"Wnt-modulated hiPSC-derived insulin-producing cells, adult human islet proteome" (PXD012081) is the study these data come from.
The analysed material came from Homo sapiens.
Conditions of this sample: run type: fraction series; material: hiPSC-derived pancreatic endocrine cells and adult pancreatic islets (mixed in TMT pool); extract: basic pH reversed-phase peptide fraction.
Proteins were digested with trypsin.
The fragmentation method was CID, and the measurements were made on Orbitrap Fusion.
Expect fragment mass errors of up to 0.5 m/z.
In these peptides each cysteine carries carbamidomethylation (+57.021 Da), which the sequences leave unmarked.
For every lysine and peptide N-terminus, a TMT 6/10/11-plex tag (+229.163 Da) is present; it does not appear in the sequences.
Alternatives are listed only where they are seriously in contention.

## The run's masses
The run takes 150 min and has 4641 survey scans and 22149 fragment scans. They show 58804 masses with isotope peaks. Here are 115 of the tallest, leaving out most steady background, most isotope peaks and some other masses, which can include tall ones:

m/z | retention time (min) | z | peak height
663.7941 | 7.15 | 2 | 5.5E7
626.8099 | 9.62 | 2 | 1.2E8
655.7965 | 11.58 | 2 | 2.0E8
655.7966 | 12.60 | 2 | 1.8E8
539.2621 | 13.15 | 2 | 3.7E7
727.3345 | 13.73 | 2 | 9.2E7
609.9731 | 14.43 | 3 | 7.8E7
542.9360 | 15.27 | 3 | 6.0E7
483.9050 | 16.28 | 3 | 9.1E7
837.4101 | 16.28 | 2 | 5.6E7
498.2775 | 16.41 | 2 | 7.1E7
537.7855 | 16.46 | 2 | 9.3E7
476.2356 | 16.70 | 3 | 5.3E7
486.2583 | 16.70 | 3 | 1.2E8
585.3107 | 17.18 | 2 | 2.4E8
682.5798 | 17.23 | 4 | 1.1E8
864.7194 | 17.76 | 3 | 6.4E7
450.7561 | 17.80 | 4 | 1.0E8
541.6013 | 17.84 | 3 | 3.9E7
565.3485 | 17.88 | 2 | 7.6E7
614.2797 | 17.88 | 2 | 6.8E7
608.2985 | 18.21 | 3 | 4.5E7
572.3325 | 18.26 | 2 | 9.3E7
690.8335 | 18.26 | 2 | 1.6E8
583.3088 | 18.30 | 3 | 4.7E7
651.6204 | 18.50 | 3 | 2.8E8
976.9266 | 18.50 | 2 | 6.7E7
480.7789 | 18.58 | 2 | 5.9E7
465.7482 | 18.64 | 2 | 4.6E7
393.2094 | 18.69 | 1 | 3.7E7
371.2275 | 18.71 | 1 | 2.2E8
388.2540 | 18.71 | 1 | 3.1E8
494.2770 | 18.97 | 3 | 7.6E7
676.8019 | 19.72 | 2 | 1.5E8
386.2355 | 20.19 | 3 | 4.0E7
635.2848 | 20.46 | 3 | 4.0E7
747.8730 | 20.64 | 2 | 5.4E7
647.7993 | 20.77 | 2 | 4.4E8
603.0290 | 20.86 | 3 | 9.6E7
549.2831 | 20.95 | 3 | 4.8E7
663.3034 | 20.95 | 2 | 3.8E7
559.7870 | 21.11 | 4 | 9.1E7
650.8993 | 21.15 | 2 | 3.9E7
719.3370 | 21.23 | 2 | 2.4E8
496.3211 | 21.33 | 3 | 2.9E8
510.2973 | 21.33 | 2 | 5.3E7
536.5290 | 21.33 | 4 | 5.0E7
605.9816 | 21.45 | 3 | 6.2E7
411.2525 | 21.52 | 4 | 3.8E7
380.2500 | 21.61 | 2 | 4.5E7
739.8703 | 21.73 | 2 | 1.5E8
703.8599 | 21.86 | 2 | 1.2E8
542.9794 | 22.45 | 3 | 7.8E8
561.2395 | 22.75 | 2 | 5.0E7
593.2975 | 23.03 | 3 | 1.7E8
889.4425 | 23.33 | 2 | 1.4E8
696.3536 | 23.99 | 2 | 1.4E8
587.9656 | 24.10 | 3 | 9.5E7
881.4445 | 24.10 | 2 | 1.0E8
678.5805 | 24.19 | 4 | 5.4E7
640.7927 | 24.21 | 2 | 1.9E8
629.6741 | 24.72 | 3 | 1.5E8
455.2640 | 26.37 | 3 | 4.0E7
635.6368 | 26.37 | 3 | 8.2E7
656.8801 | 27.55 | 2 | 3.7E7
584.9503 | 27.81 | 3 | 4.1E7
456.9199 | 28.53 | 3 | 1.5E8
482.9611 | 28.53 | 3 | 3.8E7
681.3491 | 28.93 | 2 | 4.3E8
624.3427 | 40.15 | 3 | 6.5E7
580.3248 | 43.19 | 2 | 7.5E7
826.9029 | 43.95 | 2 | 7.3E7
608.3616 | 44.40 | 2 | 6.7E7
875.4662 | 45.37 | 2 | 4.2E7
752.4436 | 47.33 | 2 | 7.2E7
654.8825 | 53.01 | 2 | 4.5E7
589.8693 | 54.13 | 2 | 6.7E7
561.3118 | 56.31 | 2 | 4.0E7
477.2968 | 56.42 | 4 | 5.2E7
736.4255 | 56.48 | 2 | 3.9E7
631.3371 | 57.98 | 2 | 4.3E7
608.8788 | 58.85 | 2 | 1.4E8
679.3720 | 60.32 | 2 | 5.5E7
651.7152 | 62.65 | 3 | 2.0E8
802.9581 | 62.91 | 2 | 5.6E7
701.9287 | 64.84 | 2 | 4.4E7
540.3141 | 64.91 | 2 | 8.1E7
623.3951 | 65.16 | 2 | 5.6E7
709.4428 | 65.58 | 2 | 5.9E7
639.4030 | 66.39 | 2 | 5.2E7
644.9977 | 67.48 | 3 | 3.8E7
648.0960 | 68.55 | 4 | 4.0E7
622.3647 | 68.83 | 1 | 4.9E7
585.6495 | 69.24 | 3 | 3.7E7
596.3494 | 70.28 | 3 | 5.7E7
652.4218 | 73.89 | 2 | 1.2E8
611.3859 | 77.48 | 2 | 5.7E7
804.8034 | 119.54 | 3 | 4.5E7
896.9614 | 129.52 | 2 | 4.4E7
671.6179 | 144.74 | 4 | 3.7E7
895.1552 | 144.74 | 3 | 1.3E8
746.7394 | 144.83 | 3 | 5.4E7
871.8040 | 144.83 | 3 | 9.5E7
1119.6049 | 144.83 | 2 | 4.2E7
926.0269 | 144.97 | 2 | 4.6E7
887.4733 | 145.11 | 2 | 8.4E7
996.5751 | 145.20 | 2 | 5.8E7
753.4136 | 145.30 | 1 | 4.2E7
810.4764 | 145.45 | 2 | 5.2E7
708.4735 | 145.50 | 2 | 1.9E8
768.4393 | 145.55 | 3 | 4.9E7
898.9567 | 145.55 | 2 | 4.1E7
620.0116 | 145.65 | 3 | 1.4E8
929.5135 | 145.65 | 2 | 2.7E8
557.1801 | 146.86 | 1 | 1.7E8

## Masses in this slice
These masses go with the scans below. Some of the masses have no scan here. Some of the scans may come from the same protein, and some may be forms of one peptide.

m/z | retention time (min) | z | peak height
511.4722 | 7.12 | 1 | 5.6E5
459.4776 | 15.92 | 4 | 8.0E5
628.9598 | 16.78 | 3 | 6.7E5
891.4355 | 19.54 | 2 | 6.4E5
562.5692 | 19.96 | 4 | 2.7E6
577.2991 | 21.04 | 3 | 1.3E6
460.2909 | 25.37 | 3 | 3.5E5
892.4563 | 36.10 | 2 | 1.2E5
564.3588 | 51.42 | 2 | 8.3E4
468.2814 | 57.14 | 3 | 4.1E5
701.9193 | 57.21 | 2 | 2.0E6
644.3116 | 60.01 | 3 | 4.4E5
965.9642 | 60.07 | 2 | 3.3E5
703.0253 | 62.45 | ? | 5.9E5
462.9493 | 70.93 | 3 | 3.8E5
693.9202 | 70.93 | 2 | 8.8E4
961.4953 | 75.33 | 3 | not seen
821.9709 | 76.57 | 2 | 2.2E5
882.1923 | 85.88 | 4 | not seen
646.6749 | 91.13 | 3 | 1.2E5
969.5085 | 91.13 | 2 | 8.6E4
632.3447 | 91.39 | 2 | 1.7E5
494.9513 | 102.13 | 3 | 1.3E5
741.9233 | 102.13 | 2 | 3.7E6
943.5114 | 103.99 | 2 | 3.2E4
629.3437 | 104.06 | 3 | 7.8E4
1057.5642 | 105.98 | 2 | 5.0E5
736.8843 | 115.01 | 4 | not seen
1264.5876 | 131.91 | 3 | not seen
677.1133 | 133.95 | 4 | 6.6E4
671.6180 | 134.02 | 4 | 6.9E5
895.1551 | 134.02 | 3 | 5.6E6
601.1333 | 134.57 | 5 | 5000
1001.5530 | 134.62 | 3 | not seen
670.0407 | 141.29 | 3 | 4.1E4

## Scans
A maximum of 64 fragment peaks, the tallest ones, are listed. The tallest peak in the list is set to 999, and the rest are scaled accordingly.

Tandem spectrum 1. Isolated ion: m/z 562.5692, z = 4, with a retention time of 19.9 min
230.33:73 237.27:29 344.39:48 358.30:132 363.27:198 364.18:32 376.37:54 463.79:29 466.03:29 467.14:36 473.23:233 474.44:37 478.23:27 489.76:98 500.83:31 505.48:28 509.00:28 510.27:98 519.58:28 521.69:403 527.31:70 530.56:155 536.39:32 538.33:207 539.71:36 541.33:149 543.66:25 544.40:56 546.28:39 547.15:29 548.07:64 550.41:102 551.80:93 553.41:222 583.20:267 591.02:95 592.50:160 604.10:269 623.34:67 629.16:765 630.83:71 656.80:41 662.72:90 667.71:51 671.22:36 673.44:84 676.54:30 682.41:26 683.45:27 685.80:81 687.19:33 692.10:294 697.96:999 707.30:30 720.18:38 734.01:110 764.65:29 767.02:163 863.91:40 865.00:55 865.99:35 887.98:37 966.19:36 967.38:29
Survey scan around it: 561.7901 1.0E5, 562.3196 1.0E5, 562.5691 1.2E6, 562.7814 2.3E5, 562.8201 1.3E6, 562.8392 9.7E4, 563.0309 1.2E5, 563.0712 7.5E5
Fragment assignments: 363.27: y3 +TSR; 478.23: y4 +D; 604.10: y8^2; 767.02: y11^2 +PND; 358.30: b1 +Q; 521.69: b5^2; 764.65: b7^2 +KE; 510.27: b7^3; 553.41: b8^3 +E; 629.16: b10^3 +ID; 364.18: y3 M+1
Potential peptides: {"QKPNDKEEIDTSR": "99%"}
Source protein: Midasin (MDN1, Q9NU22)

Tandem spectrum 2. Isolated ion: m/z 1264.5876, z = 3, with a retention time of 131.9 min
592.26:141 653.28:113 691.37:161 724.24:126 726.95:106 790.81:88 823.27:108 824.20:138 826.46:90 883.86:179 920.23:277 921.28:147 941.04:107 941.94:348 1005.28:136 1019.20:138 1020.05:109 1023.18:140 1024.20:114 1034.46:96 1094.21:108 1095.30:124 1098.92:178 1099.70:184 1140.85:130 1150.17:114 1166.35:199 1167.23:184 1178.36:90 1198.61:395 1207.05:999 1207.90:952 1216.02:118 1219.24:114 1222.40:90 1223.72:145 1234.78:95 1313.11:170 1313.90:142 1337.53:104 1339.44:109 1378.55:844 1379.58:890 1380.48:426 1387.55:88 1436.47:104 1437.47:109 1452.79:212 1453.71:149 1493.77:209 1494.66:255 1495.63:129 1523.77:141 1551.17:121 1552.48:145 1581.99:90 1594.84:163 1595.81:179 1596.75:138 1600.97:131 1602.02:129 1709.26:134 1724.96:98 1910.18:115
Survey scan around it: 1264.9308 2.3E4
Fragment assignments: 592.26: y3 +SEK; 691.37: y4 +V; 1379.58: y10; 1494.66: y11 +D; 1595.81: y12 +T; 1724.96: y13 +E; 653.28: b5; 724.24: b6 +A; 823.27: b7 +V; 1337.53: b12; 1452.79: b13 +D; 726.95: b13^2; 1523.77: b14 +A; 790.81: b15^2 +G; 826.46: b16^2 +A; 883.86: b17^2 +D; 941.94: b18^2 +D; 1034.46: b19^2 +W; 1098.92: b20^2 +E; 1207.05: b22^2 +TD; 1313.11: b24^2 +PD; 1436.47: b26^2 +FV; 1493.77: b27^2 +N(+0.98); 1551.17: b28^2 +D; 1600.97: b29^2 +V; 1380.48: y10 M+1; 1453.71: b13 M+1; 1495.63: y11 M+1; 1596.75: y12 M+1
Potential peptides: {"ASAGHAVSIAQDDAGADDWETDPDFVN(+0.98)DVSEK": "85%"}
Source protein: Src substrate cortactin (CTTN, Q14247)

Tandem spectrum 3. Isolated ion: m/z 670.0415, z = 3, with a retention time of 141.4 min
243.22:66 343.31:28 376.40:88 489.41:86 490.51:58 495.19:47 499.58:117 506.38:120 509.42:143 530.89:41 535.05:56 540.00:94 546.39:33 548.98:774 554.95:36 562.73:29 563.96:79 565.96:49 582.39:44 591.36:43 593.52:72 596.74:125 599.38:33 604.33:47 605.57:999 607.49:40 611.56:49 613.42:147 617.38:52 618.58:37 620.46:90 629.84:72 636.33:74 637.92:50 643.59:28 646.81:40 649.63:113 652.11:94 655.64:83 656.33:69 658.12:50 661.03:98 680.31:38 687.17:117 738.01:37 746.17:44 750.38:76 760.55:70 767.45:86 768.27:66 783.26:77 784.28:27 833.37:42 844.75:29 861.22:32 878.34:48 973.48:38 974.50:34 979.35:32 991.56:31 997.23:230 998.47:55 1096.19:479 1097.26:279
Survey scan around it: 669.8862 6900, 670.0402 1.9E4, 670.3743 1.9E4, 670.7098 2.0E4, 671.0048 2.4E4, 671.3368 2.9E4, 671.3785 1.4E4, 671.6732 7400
Fragment assignments: 376.40: y1 +K; 489.41: y2 +I; 750.38: y4 +NF; 991.56: y6 +LQ; 613.42: y8^2 +PH; 783.26: b4; 509.42: b6^2 +PH; 565.96: b7^2 +L; 629.84: b8^2 +Q; 760.55: b10^2 +NF; 687.17: y9^2 or b9^2; 784.28: b4 M+1
Potential peptides: {"NYEFPHLQNFIK": "99%"}
Source protein: Bis(5'-adenosyl)-triphosphatase ENPP4 (ENPP4, Q9Y6X5)

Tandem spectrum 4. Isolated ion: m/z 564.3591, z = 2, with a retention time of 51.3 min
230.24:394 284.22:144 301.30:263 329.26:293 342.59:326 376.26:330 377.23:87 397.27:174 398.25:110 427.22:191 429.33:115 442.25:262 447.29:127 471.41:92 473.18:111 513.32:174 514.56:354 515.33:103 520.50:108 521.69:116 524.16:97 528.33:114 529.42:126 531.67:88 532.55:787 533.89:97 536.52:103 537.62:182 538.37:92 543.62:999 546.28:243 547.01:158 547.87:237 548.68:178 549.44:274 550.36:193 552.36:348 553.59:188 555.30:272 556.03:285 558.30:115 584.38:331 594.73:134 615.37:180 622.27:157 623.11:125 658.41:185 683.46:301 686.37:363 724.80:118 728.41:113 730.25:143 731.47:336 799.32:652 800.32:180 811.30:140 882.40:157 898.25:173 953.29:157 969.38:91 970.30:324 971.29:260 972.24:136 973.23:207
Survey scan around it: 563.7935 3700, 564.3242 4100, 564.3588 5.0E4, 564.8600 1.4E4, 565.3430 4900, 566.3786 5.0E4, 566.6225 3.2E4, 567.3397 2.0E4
Fragment assignments: 615.37: y6; 686.37: y7 +A; 799.32: y8 +L; 329.26: b1 +V; 442.25: b2 +L; 513.32: b3 +A; 584.38: b4 +A; 683.46: b5 +V; 301.30: a1; 555.30: prec-H2O^2; 800.32: y8 M+1
Potential peptides: {"VLAAVQAAR": "99%"}
Source protein: Midasin (MDN1, Q9NU22)

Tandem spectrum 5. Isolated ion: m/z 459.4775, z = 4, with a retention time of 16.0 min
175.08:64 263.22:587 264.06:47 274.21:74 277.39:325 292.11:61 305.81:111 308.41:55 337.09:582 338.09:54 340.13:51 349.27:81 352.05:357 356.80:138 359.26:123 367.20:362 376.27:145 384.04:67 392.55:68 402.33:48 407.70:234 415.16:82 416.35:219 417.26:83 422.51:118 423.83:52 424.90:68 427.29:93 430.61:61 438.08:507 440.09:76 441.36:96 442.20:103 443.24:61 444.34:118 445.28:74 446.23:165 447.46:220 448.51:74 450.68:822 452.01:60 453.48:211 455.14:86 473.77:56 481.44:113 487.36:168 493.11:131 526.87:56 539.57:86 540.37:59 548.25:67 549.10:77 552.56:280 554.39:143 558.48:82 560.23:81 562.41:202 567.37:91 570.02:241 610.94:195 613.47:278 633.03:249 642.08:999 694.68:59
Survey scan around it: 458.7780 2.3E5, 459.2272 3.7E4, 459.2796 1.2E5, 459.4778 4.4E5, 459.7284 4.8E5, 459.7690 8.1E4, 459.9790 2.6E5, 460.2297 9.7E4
Fragment assignments: 175.08: y1 +R; 570.02: y9^2; 613.47: y10^2 +S; 642.08: y11^2 +G; 493.11: y13^3 +GH; 359.26: b1 +E; 416.35: b2 +G; 277.39: b3^2 +H; 305.81: b4^2 +G; 349.27: b5^2 +S; 567.37: b9^2; 558.48: b9-H2O^2; 455.14: prec-H2O^4
Potential peptides: {"EGHGSSSFDRELER": "99%"}
Source protein: Pre-mRNA-splicing factor 38B (PRPF38B, Q5VTL8)

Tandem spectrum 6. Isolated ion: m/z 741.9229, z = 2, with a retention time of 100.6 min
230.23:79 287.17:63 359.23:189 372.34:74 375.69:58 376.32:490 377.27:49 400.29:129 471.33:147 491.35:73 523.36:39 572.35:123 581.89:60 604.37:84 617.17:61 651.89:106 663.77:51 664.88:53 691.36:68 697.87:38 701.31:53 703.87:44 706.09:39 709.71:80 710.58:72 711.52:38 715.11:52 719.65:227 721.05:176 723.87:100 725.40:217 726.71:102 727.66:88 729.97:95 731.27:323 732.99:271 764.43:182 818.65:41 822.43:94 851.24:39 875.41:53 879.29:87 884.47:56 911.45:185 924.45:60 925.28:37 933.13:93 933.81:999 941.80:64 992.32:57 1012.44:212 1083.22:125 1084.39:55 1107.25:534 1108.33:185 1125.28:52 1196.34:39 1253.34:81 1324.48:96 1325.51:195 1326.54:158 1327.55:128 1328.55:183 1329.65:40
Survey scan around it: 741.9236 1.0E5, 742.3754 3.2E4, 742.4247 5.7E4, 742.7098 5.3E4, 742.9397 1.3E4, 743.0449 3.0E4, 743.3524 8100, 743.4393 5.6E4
Fragment assignments: 376.32: y1 +K; 491.35: y2 +D; 604.37: y3 +L; 764.43: y4 +C; 911.45: y5 +F; 1012.44: y6 +T; 287.17: b1 +G; 400.29: b2 +L; 471.33: b3 +A; 572.35: b4 +T; 359.23: y1-NH3; 372.34: a2; 691.36: a5; 732.99: prec-H2O^2; 377.27: y1 M+1
Potential peptides: {"GLATFCLDK": "99%"}
Source protein: Membrane-associated progesterone receptor component 2 (PGRMC2, O15173) (or a close relative)

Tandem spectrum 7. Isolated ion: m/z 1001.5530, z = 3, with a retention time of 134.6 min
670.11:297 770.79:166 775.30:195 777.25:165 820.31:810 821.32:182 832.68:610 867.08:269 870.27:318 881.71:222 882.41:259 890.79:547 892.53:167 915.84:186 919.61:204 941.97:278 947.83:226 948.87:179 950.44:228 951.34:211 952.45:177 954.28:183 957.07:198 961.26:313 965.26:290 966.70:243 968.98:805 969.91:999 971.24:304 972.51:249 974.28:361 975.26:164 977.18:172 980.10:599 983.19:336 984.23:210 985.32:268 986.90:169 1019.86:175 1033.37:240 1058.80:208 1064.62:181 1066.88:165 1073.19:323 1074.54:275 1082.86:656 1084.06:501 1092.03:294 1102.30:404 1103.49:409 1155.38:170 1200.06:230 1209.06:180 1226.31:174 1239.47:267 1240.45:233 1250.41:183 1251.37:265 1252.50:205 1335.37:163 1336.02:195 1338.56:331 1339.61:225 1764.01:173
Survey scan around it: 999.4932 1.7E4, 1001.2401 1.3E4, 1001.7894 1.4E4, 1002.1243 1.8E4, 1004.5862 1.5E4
Fragment assignments: 870.27: y5; 1251.37: y9; 1338.56: y10 +S; 882.41: y14^2; 950.44: y15^2 +H; 1226.31: y20^2; 777.25: b5; 1102.30: b8 +LIV; 1239.47: b9 +H; 832.68: b13^2; 1066.88: b18^2; 1200.06: b20^2 +HE; 985.32: b7-H2O; 867.08: b14-H2O^2; 972.51: b16-H2O^2; 1240.45: b9 M+1; 1252.50: y9 M+1; 1339.61: y10 M+1
Potential peptides: {"AYSPELIVHPVLDSPNAVHEVEK at M+1": "95%"}
Source protein: ATP-dependent (S)-NAD(P)H-hydrate dehydratase (NAXD, Q8IW45)

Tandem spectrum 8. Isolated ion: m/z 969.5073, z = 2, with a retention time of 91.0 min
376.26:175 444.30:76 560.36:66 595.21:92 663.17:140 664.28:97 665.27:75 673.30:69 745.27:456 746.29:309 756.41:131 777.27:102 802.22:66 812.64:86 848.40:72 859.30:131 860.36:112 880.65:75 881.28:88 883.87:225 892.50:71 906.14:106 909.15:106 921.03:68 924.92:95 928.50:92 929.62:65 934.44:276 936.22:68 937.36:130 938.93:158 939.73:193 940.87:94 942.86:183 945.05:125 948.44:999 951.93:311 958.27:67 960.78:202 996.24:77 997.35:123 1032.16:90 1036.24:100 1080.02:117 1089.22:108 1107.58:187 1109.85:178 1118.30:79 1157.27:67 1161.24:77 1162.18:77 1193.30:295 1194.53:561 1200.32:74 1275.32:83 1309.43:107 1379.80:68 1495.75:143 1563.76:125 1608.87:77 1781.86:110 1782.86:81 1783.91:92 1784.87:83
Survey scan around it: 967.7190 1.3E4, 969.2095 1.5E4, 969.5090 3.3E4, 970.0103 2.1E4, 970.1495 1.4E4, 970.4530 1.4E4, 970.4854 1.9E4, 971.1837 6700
Fragment assignments: 376.26: y1 +K; 777.27: y4 +ICQ; 1193.30: y8; 444.30: b2 +TI; 745.27: b4 +WD; 802.22: b5 +G; 1161.24: b8 +TEE; 1118.30: y7-H2O
Potential peptides: {"TIWDGTEEICQK": "99%"}
Source protein: Zinc finger MYM-type protein 1 (ZMYM1, Q5SVZ6)

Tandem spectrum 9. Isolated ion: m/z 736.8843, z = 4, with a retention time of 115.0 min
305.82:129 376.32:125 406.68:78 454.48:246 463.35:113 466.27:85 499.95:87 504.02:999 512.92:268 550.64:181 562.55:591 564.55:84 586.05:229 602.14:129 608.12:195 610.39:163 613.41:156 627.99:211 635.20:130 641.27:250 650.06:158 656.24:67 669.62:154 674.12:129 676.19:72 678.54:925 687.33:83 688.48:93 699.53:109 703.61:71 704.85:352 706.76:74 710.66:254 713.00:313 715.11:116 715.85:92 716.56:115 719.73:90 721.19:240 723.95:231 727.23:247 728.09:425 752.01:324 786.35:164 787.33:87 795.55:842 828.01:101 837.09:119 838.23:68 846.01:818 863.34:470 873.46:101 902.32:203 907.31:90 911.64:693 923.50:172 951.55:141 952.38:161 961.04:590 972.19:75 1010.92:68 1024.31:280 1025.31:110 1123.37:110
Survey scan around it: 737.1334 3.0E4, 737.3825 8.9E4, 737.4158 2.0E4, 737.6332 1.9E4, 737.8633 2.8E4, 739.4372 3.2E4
Fragment assignments: 406.68: y5^2; 752.01: y11^2; 846.01: y13^2 +TS; 911.64: y14^2 +M; 961.04: y15^2 +V; 1010.92: y16^2 +V; 674.12: y16^3; 727.23: b5; 1024.31: b8 +PTV; 1123.37: b9 +V; 678.54: b11^2 +MT; 923.50: b16^2; 907.31: b7-H2O; 713.00: b12-H2O^2; 786.35: b13-H2O^2 or y12-H2O^2; 795.55: y12^2 or b13^2; 1025.31: b8 M+1
Potential peptides: {"VNAVNPTVVMTSM(+15.99)GQATWSDPHK": "90%", "VNAVNPTVVM(+15.99)TSMGQATWSDPHK": "5%"}
Source protein: L-xylulose reductase (DCXR, Q7Z4W1)

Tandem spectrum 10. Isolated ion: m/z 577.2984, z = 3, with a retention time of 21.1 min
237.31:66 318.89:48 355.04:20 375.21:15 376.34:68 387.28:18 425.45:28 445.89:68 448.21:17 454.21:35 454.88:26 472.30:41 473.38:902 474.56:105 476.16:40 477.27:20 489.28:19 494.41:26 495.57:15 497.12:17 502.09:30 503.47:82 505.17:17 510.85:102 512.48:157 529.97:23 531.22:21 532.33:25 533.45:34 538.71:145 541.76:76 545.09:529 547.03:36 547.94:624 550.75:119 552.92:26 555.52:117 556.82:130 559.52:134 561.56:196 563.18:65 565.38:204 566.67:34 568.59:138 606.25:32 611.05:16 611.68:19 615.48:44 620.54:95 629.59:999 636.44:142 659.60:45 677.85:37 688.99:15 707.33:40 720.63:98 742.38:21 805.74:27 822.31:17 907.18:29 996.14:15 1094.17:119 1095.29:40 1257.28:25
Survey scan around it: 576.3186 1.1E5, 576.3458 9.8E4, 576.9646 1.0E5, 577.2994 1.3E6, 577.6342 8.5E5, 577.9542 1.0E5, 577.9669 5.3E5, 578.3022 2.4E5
Fragment assignments: 376.34: y1 +K; 473.38: y2 +P; 237.31: y2^2; 636.44: y3 +Y; 318.89: y3^2; 707.33: y4 +A; 454.88: b8^2; 512.48: b9^2 +D; 547.94: b10^2 +A; 629.59: b11^2 +Y; 445.89: b8-H2O^2; 503.47: b9-H2O^2; 538.71: b10-H2O^2; 620.54: b11-H2O^2; 474.56: y2 M+1
Potential peptides: {"GAGSAM(+15.99)STDAYPK": "99%"}
Source protein: Synaptosomal-associated protein 29 (SNAP29, O95721)

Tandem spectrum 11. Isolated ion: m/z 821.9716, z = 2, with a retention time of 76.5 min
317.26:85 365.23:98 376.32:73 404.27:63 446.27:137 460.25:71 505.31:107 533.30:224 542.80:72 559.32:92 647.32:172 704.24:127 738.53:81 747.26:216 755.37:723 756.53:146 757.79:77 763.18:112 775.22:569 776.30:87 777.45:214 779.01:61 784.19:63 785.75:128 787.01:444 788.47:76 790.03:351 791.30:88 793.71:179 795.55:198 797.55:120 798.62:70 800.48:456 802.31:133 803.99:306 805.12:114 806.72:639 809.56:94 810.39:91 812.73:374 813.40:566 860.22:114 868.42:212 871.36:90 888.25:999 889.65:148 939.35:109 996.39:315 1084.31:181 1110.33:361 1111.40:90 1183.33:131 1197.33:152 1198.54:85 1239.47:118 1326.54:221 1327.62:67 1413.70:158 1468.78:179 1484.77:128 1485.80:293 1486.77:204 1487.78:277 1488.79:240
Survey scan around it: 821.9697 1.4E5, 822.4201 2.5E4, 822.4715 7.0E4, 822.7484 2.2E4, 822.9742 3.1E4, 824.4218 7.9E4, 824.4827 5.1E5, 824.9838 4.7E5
Fragment assignments: 460.25: y4; 559.32: y5 +V; 755.37: y7 +PV; 868.42: y8 +L; 939.35: y9 +A; 996.39: y10 +G; 1110.33: y11 +N; 1239.47: y12 +E; 1326.54: y13 +S; 317.26: b1 +S; 404.27: b2 +S; 533.30: b3 +E; 647.32: b4 +N; 704.24: b5 +G; 775.22: b6 +A; 888.25: b7 +L; 1084.31: b9 +PV; 1183.33: b10 +V; 1468.78: b13 +SVV; 871.36: b7-NH3; 376.32: a2; 505.31: a3; 747.26: a6; 812.73: prec-H2O^2; 756.53: y7 M+1; 776.30: b6 M+1; 1111.40: y11 M+1; 1327.62: y13 M+1
Potential peptides: {"SSENGALPVVSVVR": "99%"}
Source protein: Exosome complex component CSL4 (EXOSC1, Q9Y3B2)

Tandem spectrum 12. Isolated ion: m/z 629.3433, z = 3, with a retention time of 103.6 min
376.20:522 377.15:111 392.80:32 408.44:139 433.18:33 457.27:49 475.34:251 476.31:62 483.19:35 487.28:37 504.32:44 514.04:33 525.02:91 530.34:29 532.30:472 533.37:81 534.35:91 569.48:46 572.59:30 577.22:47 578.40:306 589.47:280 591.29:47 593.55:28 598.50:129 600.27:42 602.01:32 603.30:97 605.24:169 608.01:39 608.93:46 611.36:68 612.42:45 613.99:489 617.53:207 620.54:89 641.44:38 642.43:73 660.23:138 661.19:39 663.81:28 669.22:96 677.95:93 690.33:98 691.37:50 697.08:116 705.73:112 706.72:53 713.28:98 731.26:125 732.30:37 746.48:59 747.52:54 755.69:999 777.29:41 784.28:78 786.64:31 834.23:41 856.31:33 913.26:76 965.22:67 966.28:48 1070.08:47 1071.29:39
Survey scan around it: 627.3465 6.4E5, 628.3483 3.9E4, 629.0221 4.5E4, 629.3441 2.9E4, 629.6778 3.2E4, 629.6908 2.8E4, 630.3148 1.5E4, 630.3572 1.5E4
Fragment assignments: 532.30: y4; 660.23: y5 +Q; 731.26: y6 +A; 487.28: y8^2 +NQ; 600.27: b3 +ALW; 578.40: b8^2; 613.99: b9^2 +A; 677.95: b10^2 +Q; 713.28: b4 or y6-H2O; 533.37: y4 M+1; 661.19: y5 M+1; 732.30: y6 M+1
Potential peptides: {"ALWLAENQAQPM(+15.99)LR": "90%"}
Source protein: Protein scribble homolog (SCRIB, Q14160)

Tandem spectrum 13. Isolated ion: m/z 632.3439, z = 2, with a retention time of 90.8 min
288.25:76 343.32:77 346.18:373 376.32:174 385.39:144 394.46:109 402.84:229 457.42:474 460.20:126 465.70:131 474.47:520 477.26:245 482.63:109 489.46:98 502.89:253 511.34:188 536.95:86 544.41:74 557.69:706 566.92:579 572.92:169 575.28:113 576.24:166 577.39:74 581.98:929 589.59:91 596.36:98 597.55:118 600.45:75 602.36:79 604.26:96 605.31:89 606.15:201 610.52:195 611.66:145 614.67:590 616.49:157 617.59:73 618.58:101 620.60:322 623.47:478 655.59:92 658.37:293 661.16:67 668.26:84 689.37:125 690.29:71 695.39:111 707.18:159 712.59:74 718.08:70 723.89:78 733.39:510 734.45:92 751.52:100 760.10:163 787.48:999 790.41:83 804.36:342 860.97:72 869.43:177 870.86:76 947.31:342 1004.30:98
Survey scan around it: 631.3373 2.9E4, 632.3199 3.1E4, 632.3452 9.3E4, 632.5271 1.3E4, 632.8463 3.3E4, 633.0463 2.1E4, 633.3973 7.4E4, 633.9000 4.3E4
Fragment assignments: 477.26: y4; 606.15: y5 +E; 707.18: y6 +T; 343.32: b1 +I; 658.37: b4 +TIT; 787.48: b5 +E; 947.31: b6 +C; 460.20: y4-NH3; 623.47: prec-H2O^2
Potential peptides: {"ITITECGQI": "99%"}
Source protein: E3 SUMO-protein ligase RanBP2 (RANBP2, P49792)

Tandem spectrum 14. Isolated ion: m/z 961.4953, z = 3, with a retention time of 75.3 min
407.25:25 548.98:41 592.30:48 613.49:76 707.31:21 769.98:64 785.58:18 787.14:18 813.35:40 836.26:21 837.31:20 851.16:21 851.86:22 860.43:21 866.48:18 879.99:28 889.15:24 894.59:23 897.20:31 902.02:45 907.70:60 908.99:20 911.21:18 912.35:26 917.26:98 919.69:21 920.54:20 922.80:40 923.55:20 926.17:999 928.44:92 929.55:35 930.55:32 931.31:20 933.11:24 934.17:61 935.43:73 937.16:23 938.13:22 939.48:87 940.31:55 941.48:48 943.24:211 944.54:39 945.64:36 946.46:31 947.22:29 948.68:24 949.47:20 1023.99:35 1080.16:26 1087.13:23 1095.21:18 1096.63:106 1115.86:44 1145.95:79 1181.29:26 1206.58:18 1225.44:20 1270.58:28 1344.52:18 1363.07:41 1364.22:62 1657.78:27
Fragment assignments: 592.30: y3 +TKD; 707.31: y4 +D; 836.26: y5 +E; 1344.52: y9; 1657.78: y12 +PSE; 1270.58: y18^2; 813.35: b3 +LLK; 407.25: b3^2; 1096.63: b6 +PGE; 548.98: b6^2; 613.49: b7^2 +E; 769.98: b10^2 +PSE; 902.02: b12^2 +YT; 1023.99: b14^2 +DE; 1145.95: b16^2 +ED; 917.26: b18^3 +TK; 939.48: a5
Potential peptides: {"LLKPGEEPSEYTDEEDTKD": "99%"}
Source protein: Membrane-associated progesterone receptor component 2 (PGRMC2, O15173)

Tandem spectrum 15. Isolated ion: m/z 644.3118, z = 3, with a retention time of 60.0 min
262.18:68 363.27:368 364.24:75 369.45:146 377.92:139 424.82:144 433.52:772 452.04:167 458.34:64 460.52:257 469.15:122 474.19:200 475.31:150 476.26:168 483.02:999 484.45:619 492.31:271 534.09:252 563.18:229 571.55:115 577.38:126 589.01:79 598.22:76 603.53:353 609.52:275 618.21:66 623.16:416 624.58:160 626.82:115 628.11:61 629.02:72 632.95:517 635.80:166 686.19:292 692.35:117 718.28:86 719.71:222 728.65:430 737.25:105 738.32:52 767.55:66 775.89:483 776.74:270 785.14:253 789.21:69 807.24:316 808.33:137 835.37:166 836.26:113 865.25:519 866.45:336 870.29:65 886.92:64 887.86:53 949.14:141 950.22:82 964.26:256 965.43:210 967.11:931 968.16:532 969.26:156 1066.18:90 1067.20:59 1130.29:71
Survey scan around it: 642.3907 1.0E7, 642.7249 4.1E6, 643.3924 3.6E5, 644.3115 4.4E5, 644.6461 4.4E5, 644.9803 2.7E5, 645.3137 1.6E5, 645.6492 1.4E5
Fragment assignments: 262.18: y2 +SR; 363.27: y3 +T; 476.26: y4 +I; 577.38: y5 +T; 692.35: y6 +D; 807.24: y7 +D; 967.11: y8 +C; 484.45: y8^2; 1066.18: y9 +V; 534.09: y9^2; 598.22: y10^2 +Q; 492.31: b2 +VY; 623.16: b3 +M; 737.25: b4 +N; 865.25: b5 +Q; 964.26: b6 +V; 563.18: b7^2 +C; 728.65: b10^2 +DDT; 785.14: b11^2 +I; 835.37: b12^2 +T; 789.21: y7-H2O; 474.19: b2-H2O; 775.89: b11-H2O^2; 364.24: y3 M+1; 738.32: b4 M+1; 808.33: y7 M+1; 866.45: b5 M+1; 968.16: y8 M+1; 1067.20: y9 M+1
Potential peptides: {"VYMNQVCDDTITSR": "99%"}
Source protein: Armadillo repeat-containing X-linked protein 3 (ARMCX3, Q9UH62)

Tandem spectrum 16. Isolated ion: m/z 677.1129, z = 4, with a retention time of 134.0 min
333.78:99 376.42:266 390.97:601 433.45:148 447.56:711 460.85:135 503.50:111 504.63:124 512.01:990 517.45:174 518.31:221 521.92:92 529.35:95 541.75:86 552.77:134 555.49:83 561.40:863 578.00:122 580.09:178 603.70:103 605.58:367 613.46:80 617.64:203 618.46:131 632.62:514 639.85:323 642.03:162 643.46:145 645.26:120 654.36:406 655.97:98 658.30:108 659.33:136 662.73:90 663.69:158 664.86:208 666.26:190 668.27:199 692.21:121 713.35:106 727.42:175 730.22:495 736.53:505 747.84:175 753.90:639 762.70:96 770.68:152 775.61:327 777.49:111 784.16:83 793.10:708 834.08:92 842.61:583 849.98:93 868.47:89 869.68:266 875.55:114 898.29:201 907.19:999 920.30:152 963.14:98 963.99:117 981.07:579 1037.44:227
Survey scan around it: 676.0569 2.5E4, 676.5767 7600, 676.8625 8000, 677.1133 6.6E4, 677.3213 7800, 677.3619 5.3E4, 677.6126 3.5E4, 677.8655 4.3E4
Fragment assignments: no assignments
Potential peptides: not identified

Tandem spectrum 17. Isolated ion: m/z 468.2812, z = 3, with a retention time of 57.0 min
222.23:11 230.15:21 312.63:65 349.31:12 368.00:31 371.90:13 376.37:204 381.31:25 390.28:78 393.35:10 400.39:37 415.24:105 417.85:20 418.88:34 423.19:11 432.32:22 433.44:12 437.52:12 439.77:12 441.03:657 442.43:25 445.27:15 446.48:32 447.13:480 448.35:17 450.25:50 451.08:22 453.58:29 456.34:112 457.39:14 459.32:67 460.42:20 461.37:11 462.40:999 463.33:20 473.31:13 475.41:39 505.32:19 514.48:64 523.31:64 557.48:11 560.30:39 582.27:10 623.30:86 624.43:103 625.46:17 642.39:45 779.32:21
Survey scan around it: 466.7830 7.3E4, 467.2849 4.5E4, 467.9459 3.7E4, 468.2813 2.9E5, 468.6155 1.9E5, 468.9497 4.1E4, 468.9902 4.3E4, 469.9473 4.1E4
Fragment assignments: 376.37: y1 +K; 523.31: y2 +M(+15.99); 456.34: b2 +IL; 642.39: b3 +W; 390.28: b4^2 +H; 441.03: b5^2 +T; 514.48: b6^2 +M(+15.99); 624.43: y3 or b3-H2O; 462.40: prec-H2O^3; 457.39: b2 M+1
Potential peptides: {"ILWHTM(+15.99)K": "99%"}
Source protein: E3 SUMO-protein ligase RanBP2 (RANBP2, P49792)

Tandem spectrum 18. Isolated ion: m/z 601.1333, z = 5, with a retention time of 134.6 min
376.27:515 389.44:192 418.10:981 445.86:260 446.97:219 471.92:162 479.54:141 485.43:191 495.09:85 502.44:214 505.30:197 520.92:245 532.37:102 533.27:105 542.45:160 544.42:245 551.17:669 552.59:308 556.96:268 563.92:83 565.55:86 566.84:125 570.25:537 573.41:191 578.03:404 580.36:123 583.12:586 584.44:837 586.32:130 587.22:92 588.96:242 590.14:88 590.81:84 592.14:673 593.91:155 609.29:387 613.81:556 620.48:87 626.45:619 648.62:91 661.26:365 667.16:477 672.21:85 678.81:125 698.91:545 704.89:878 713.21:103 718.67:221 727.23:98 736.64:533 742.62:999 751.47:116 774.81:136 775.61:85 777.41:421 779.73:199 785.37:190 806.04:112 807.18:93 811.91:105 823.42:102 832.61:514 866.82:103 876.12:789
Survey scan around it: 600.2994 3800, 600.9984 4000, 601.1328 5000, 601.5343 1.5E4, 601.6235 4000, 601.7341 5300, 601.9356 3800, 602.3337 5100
Fragment assignments: 376.27: y1 +K; 505.30: y2 +E; 667.16: y16^3; 704.89: y17^3 +I; 742.62: y18^3 +L; 551.17: b3 +AYS; 777.41: b5 +PE; 832.61: b13^2; 876.12: b14^2 +S; 533.27: b3-H2O; 485.43: y6^2 or y11^3
Potential peptides: {"AYSPELIVHPVLDSPNAVHEVEK": "99%"}
Source protein: ATP-dependent (S)-NAD(P)H-hydrate dehydratase (NAXD, Q8IW45)

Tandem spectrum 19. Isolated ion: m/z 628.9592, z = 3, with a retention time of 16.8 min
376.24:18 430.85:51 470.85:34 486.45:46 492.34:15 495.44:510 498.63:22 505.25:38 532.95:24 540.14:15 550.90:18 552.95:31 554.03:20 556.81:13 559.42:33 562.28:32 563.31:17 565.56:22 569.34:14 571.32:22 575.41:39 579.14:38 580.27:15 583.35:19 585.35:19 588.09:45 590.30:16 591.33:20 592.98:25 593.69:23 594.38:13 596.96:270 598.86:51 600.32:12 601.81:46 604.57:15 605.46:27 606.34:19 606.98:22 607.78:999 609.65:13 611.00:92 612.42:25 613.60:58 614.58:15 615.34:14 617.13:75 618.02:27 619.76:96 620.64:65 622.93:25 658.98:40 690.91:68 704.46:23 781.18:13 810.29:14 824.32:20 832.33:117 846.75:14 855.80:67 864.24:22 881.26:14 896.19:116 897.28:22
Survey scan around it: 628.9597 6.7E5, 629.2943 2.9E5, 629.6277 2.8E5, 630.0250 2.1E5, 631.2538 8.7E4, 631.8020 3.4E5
Fragment assignments: 605.46: y5; 704.46: y6 +V; 430.85: y7^2 +R; 495.44: y8^2 +E; 552.95: y9^2 +D; 690.91: y11^2 +M(+15.99)E; 505.25: b2 +CD; 896.19: b5 +M(+15.99)ED; 897.28: b5 M+1
Potential peptides: {"CDM(+15.99)EDERVISTER": "99%"}
Source protein: Ras-related protein Rab-3C (RAB3C, Q96E17)

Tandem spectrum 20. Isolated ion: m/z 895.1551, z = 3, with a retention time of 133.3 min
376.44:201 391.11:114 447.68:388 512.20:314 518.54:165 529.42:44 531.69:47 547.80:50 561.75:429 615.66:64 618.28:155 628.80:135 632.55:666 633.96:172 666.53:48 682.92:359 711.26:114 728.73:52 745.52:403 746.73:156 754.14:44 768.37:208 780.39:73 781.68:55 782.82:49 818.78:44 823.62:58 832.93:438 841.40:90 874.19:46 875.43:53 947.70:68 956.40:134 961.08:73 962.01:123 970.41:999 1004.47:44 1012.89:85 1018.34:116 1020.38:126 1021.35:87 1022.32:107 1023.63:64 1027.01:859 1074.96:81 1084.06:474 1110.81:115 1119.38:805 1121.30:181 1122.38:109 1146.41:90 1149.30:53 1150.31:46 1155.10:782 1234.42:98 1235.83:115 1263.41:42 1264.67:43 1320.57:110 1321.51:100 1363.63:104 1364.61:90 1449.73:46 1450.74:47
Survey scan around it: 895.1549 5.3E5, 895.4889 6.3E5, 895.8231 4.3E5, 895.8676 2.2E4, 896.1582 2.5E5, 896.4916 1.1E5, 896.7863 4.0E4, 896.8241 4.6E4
Fragment assignments: 376.44: y1 +K; 518.54: y3 +AA; 632.55: y4 +N; 745.52: y5 +I; 1449.73: y11; 529.42: b3 +LGE; 666.53: b4 +H; 780.39: b5 +N; 391.11: b5^2; 512.20: b7^2 +IE; 561.75: b8^2 +V; 618.28: b9^2 +L; 711.26: b11^2 +EG; 768.37: b12^2 +N; 970.41: b15^2 +EQF; 1027.01: b16^2 +I; 1119.38: b18^2 +NA; 728.73: y5-NH3; 961.08: b15-H2O^2; 1074.96: b17-H2O^2; 447.68: y2 or b6^2; 1450.74: y11 M+1
Potential peptides: {"LGEHNIEVLEGNEQFINAAK": "99%"}
Source protein: Serine protease 1 (PRSS1, P07477) (or a close relative)

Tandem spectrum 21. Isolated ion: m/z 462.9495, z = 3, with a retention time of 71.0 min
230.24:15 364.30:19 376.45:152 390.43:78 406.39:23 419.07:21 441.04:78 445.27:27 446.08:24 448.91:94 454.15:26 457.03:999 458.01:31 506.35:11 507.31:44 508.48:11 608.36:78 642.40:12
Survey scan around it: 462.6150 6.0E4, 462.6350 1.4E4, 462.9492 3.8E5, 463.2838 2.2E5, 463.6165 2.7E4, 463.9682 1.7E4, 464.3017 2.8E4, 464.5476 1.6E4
Relative to scan 17, the neutral mass is about 16.00 Da lighter. Recurring here: scan 17's b3, b4^2, b5^2 and y1. Moved by the same mass: that scan's y2 to 507.31.
Fragment assignments: 376.45: y1 +K; 507.31: y2 +M; 608.36: y3 +T; 642.40: b3 +ILW; 390.43: b4^2 +H; 441.04: b5^2 +T; 457.03: prec-H2O^3; 508.48: y2 M+1
Potential peptides: {"ILWHTMK": "98%"}
Source protein: E3 SUMO-protein ligase RanBP2 (RANBP2, P49792)

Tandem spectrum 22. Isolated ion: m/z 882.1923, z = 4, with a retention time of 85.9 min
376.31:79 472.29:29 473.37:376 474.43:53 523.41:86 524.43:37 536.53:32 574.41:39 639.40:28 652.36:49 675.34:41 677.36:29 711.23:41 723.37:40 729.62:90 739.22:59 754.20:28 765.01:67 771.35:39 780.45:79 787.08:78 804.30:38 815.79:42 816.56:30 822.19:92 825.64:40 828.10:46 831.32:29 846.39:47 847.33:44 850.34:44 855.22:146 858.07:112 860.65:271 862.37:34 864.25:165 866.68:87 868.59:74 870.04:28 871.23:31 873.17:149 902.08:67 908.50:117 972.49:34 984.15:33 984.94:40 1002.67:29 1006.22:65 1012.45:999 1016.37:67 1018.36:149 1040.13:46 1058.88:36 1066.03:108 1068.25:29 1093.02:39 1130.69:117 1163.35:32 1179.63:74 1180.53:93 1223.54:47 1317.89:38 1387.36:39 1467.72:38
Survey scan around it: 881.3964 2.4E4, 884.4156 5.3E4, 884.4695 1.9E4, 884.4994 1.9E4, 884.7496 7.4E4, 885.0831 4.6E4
Fragment assignments: 376.31: y1 +K; 473.37: y2 +P; 574.41: y3 +T; 675.34: y4 +T; 855.22: y14^2; 472.29: b6^2; 729.62: b11^2; 765.01: b12^2 +A; 822.19: b13^2 +D; 858.07: b14^2 +A; 908.50: b15^2 +T; 1066.03: b18^2 +SEV; 1130.69: b19^2 +E; 1180.53: b20^2 +V; 1317.89: b23^2 +SST; 474.43: y2 M+1
Potential peptides: {"ERTDVIQGDDVADATSEVEVSSTSETTPK at M+1": "99%"}
Source protein: E3 SUMO-protein ligase RanBP2 (RANBP2, P49792)

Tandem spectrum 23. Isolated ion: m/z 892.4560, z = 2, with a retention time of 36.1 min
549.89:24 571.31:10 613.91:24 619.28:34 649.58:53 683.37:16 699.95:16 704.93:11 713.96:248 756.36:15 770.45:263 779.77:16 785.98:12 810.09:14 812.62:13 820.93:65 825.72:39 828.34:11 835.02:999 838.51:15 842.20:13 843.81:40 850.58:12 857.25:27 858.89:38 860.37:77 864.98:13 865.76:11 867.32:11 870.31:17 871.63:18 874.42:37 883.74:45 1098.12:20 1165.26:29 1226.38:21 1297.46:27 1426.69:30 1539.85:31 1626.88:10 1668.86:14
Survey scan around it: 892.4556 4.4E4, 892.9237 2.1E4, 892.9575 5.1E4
Fragment assignments: 549.89: b9^2; 1226.38: b11 +GA; 613.91: b11^2; 1297.46: b12 +A; 649.58: b12^2; 1426.69: b13 +E; 713.96: b13^2; 1539.85: b14 +L; 770.45: b14^2; 835.02: b15^2 +E
Potential peptides: {"ARPEAAGSEGAAELEP": "99%"}
Source protein: Ski oncogene (SKI, P12755)

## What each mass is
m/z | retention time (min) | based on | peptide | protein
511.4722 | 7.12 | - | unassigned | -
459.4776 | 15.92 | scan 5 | EGHGSSSFDRELER | PRPF38B
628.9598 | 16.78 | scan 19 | CDM(+15.99)EDERVISTER | RAB3C
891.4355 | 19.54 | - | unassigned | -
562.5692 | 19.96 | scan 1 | QKPNDKEEIDTSR | MDN1
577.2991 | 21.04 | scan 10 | GAGSAM(+15.99)STDAYPK | SNAP29
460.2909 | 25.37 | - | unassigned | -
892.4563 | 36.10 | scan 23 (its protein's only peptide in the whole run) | ARPEAAGSEGAAELEP | SKI (rests on one peptide)
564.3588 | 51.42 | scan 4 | VLAAVQAAR | MDN1
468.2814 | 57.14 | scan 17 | ILWHTM(+15.99)K | RANBP2
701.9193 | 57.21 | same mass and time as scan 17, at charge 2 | ILWHTM(+15.99)K | RANBP2
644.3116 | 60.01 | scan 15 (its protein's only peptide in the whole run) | VYMNQVCDDTITSR | ARMCX3 (rests on one peptide)
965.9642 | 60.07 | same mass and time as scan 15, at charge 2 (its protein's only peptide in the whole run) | VYMNQVCDDTITSR | ARMCX3 (rests on one peptide)
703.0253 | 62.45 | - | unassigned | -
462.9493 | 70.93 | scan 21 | ILWHTMK | RANBP2
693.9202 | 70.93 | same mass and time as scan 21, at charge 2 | ILWHTMK | RANBP2
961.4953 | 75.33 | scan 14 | LLKPGEEPSEYTDEEDTKD | PGRMC2
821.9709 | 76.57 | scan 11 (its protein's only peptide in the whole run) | SSENGALPVVSVVR | EXOSC1 (rests on one peptide)
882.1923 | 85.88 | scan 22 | ERTDVIQGDDVADATSEVEVSSTSETTPK at M+1 | RANBP2
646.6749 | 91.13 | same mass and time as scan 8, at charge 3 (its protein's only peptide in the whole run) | TIWDGTEEICQK | ZMYM1 (rests on one peptide)
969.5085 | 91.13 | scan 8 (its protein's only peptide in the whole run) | TIWDGTEEICQK | ZMYM1 (rests on one peptide)
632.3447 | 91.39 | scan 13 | ITITECGQI | RANBP2
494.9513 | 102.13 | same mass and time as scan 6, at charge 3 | GLATFCLDK | PGRMC2 (or a close relative)
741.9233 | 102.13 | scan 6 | GLATFCLDK | PGRMC2 (or a close relative)
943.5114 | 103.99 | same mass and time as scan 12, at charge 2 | ALWLAENQAQPM(+15.99)LR | SCRIB
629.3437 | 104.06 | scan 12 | ALWLAENQAQPM(+15.99)LR | SCRIB
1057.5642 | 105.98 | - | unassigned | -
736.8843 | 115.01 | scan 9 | VNAVNPTVVMTSM(+15.99)GQATWSDPHK (site uncertain) | DCXR
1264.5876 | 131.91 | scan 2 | ASAGHAVSIAQDDAGADDWETDPDFVN(+0.98)DVSEK | CTTN
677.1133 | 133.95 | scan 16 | unassigned | -
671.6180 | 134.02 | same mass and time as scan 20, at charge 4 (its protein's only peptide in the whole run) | LGEHNIEVLEGNEQFINAAK | PRSS1 (or a close relative) (rests on one peptide)
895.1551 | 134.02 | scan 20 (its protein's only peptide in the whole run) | LGEHNIEVLEGNEQFINAAK | PRSS1 (or a close relative) (rests on one peptide)
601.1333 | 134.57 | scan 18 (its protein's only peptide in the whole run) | AYSPELIVHPVLDSPNAVHEVEK | NAXD (rests on one peptide)
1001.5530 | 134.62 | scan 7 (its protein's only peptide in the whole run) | AYSPELIVHPVLDSPNAVHEVEK at M+1 | NAXD (rests on one peptide)
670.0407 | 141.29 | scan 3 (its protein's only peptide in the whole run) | NYEFPHLQNFIK | ENPP4 (rests on one peptide)

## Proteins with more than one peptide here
- Scans 1 and 4: 2 peptides of Midasin (MDN1, Q9NU22). These scans cover residues 1434-1446 and 5509-5517 of its 5596 residues.
- Scans 6 and 14: 2 peptides of Membrane-associated progesterone receptor component 2 (PGRMC2, O15173). These scans cover residues 154-162 and 200-218 of its 223 residues. 1 of the peptides could also come from a close relative.
- Scans 13, 17, 21 and 22: 3 peptides of E3 SUMO-protein ligase RanBP2 (RANBP2, P49792). These scans cover residues 2478-2506, 2960-2966 and 3216-3224 of its 3224 residues.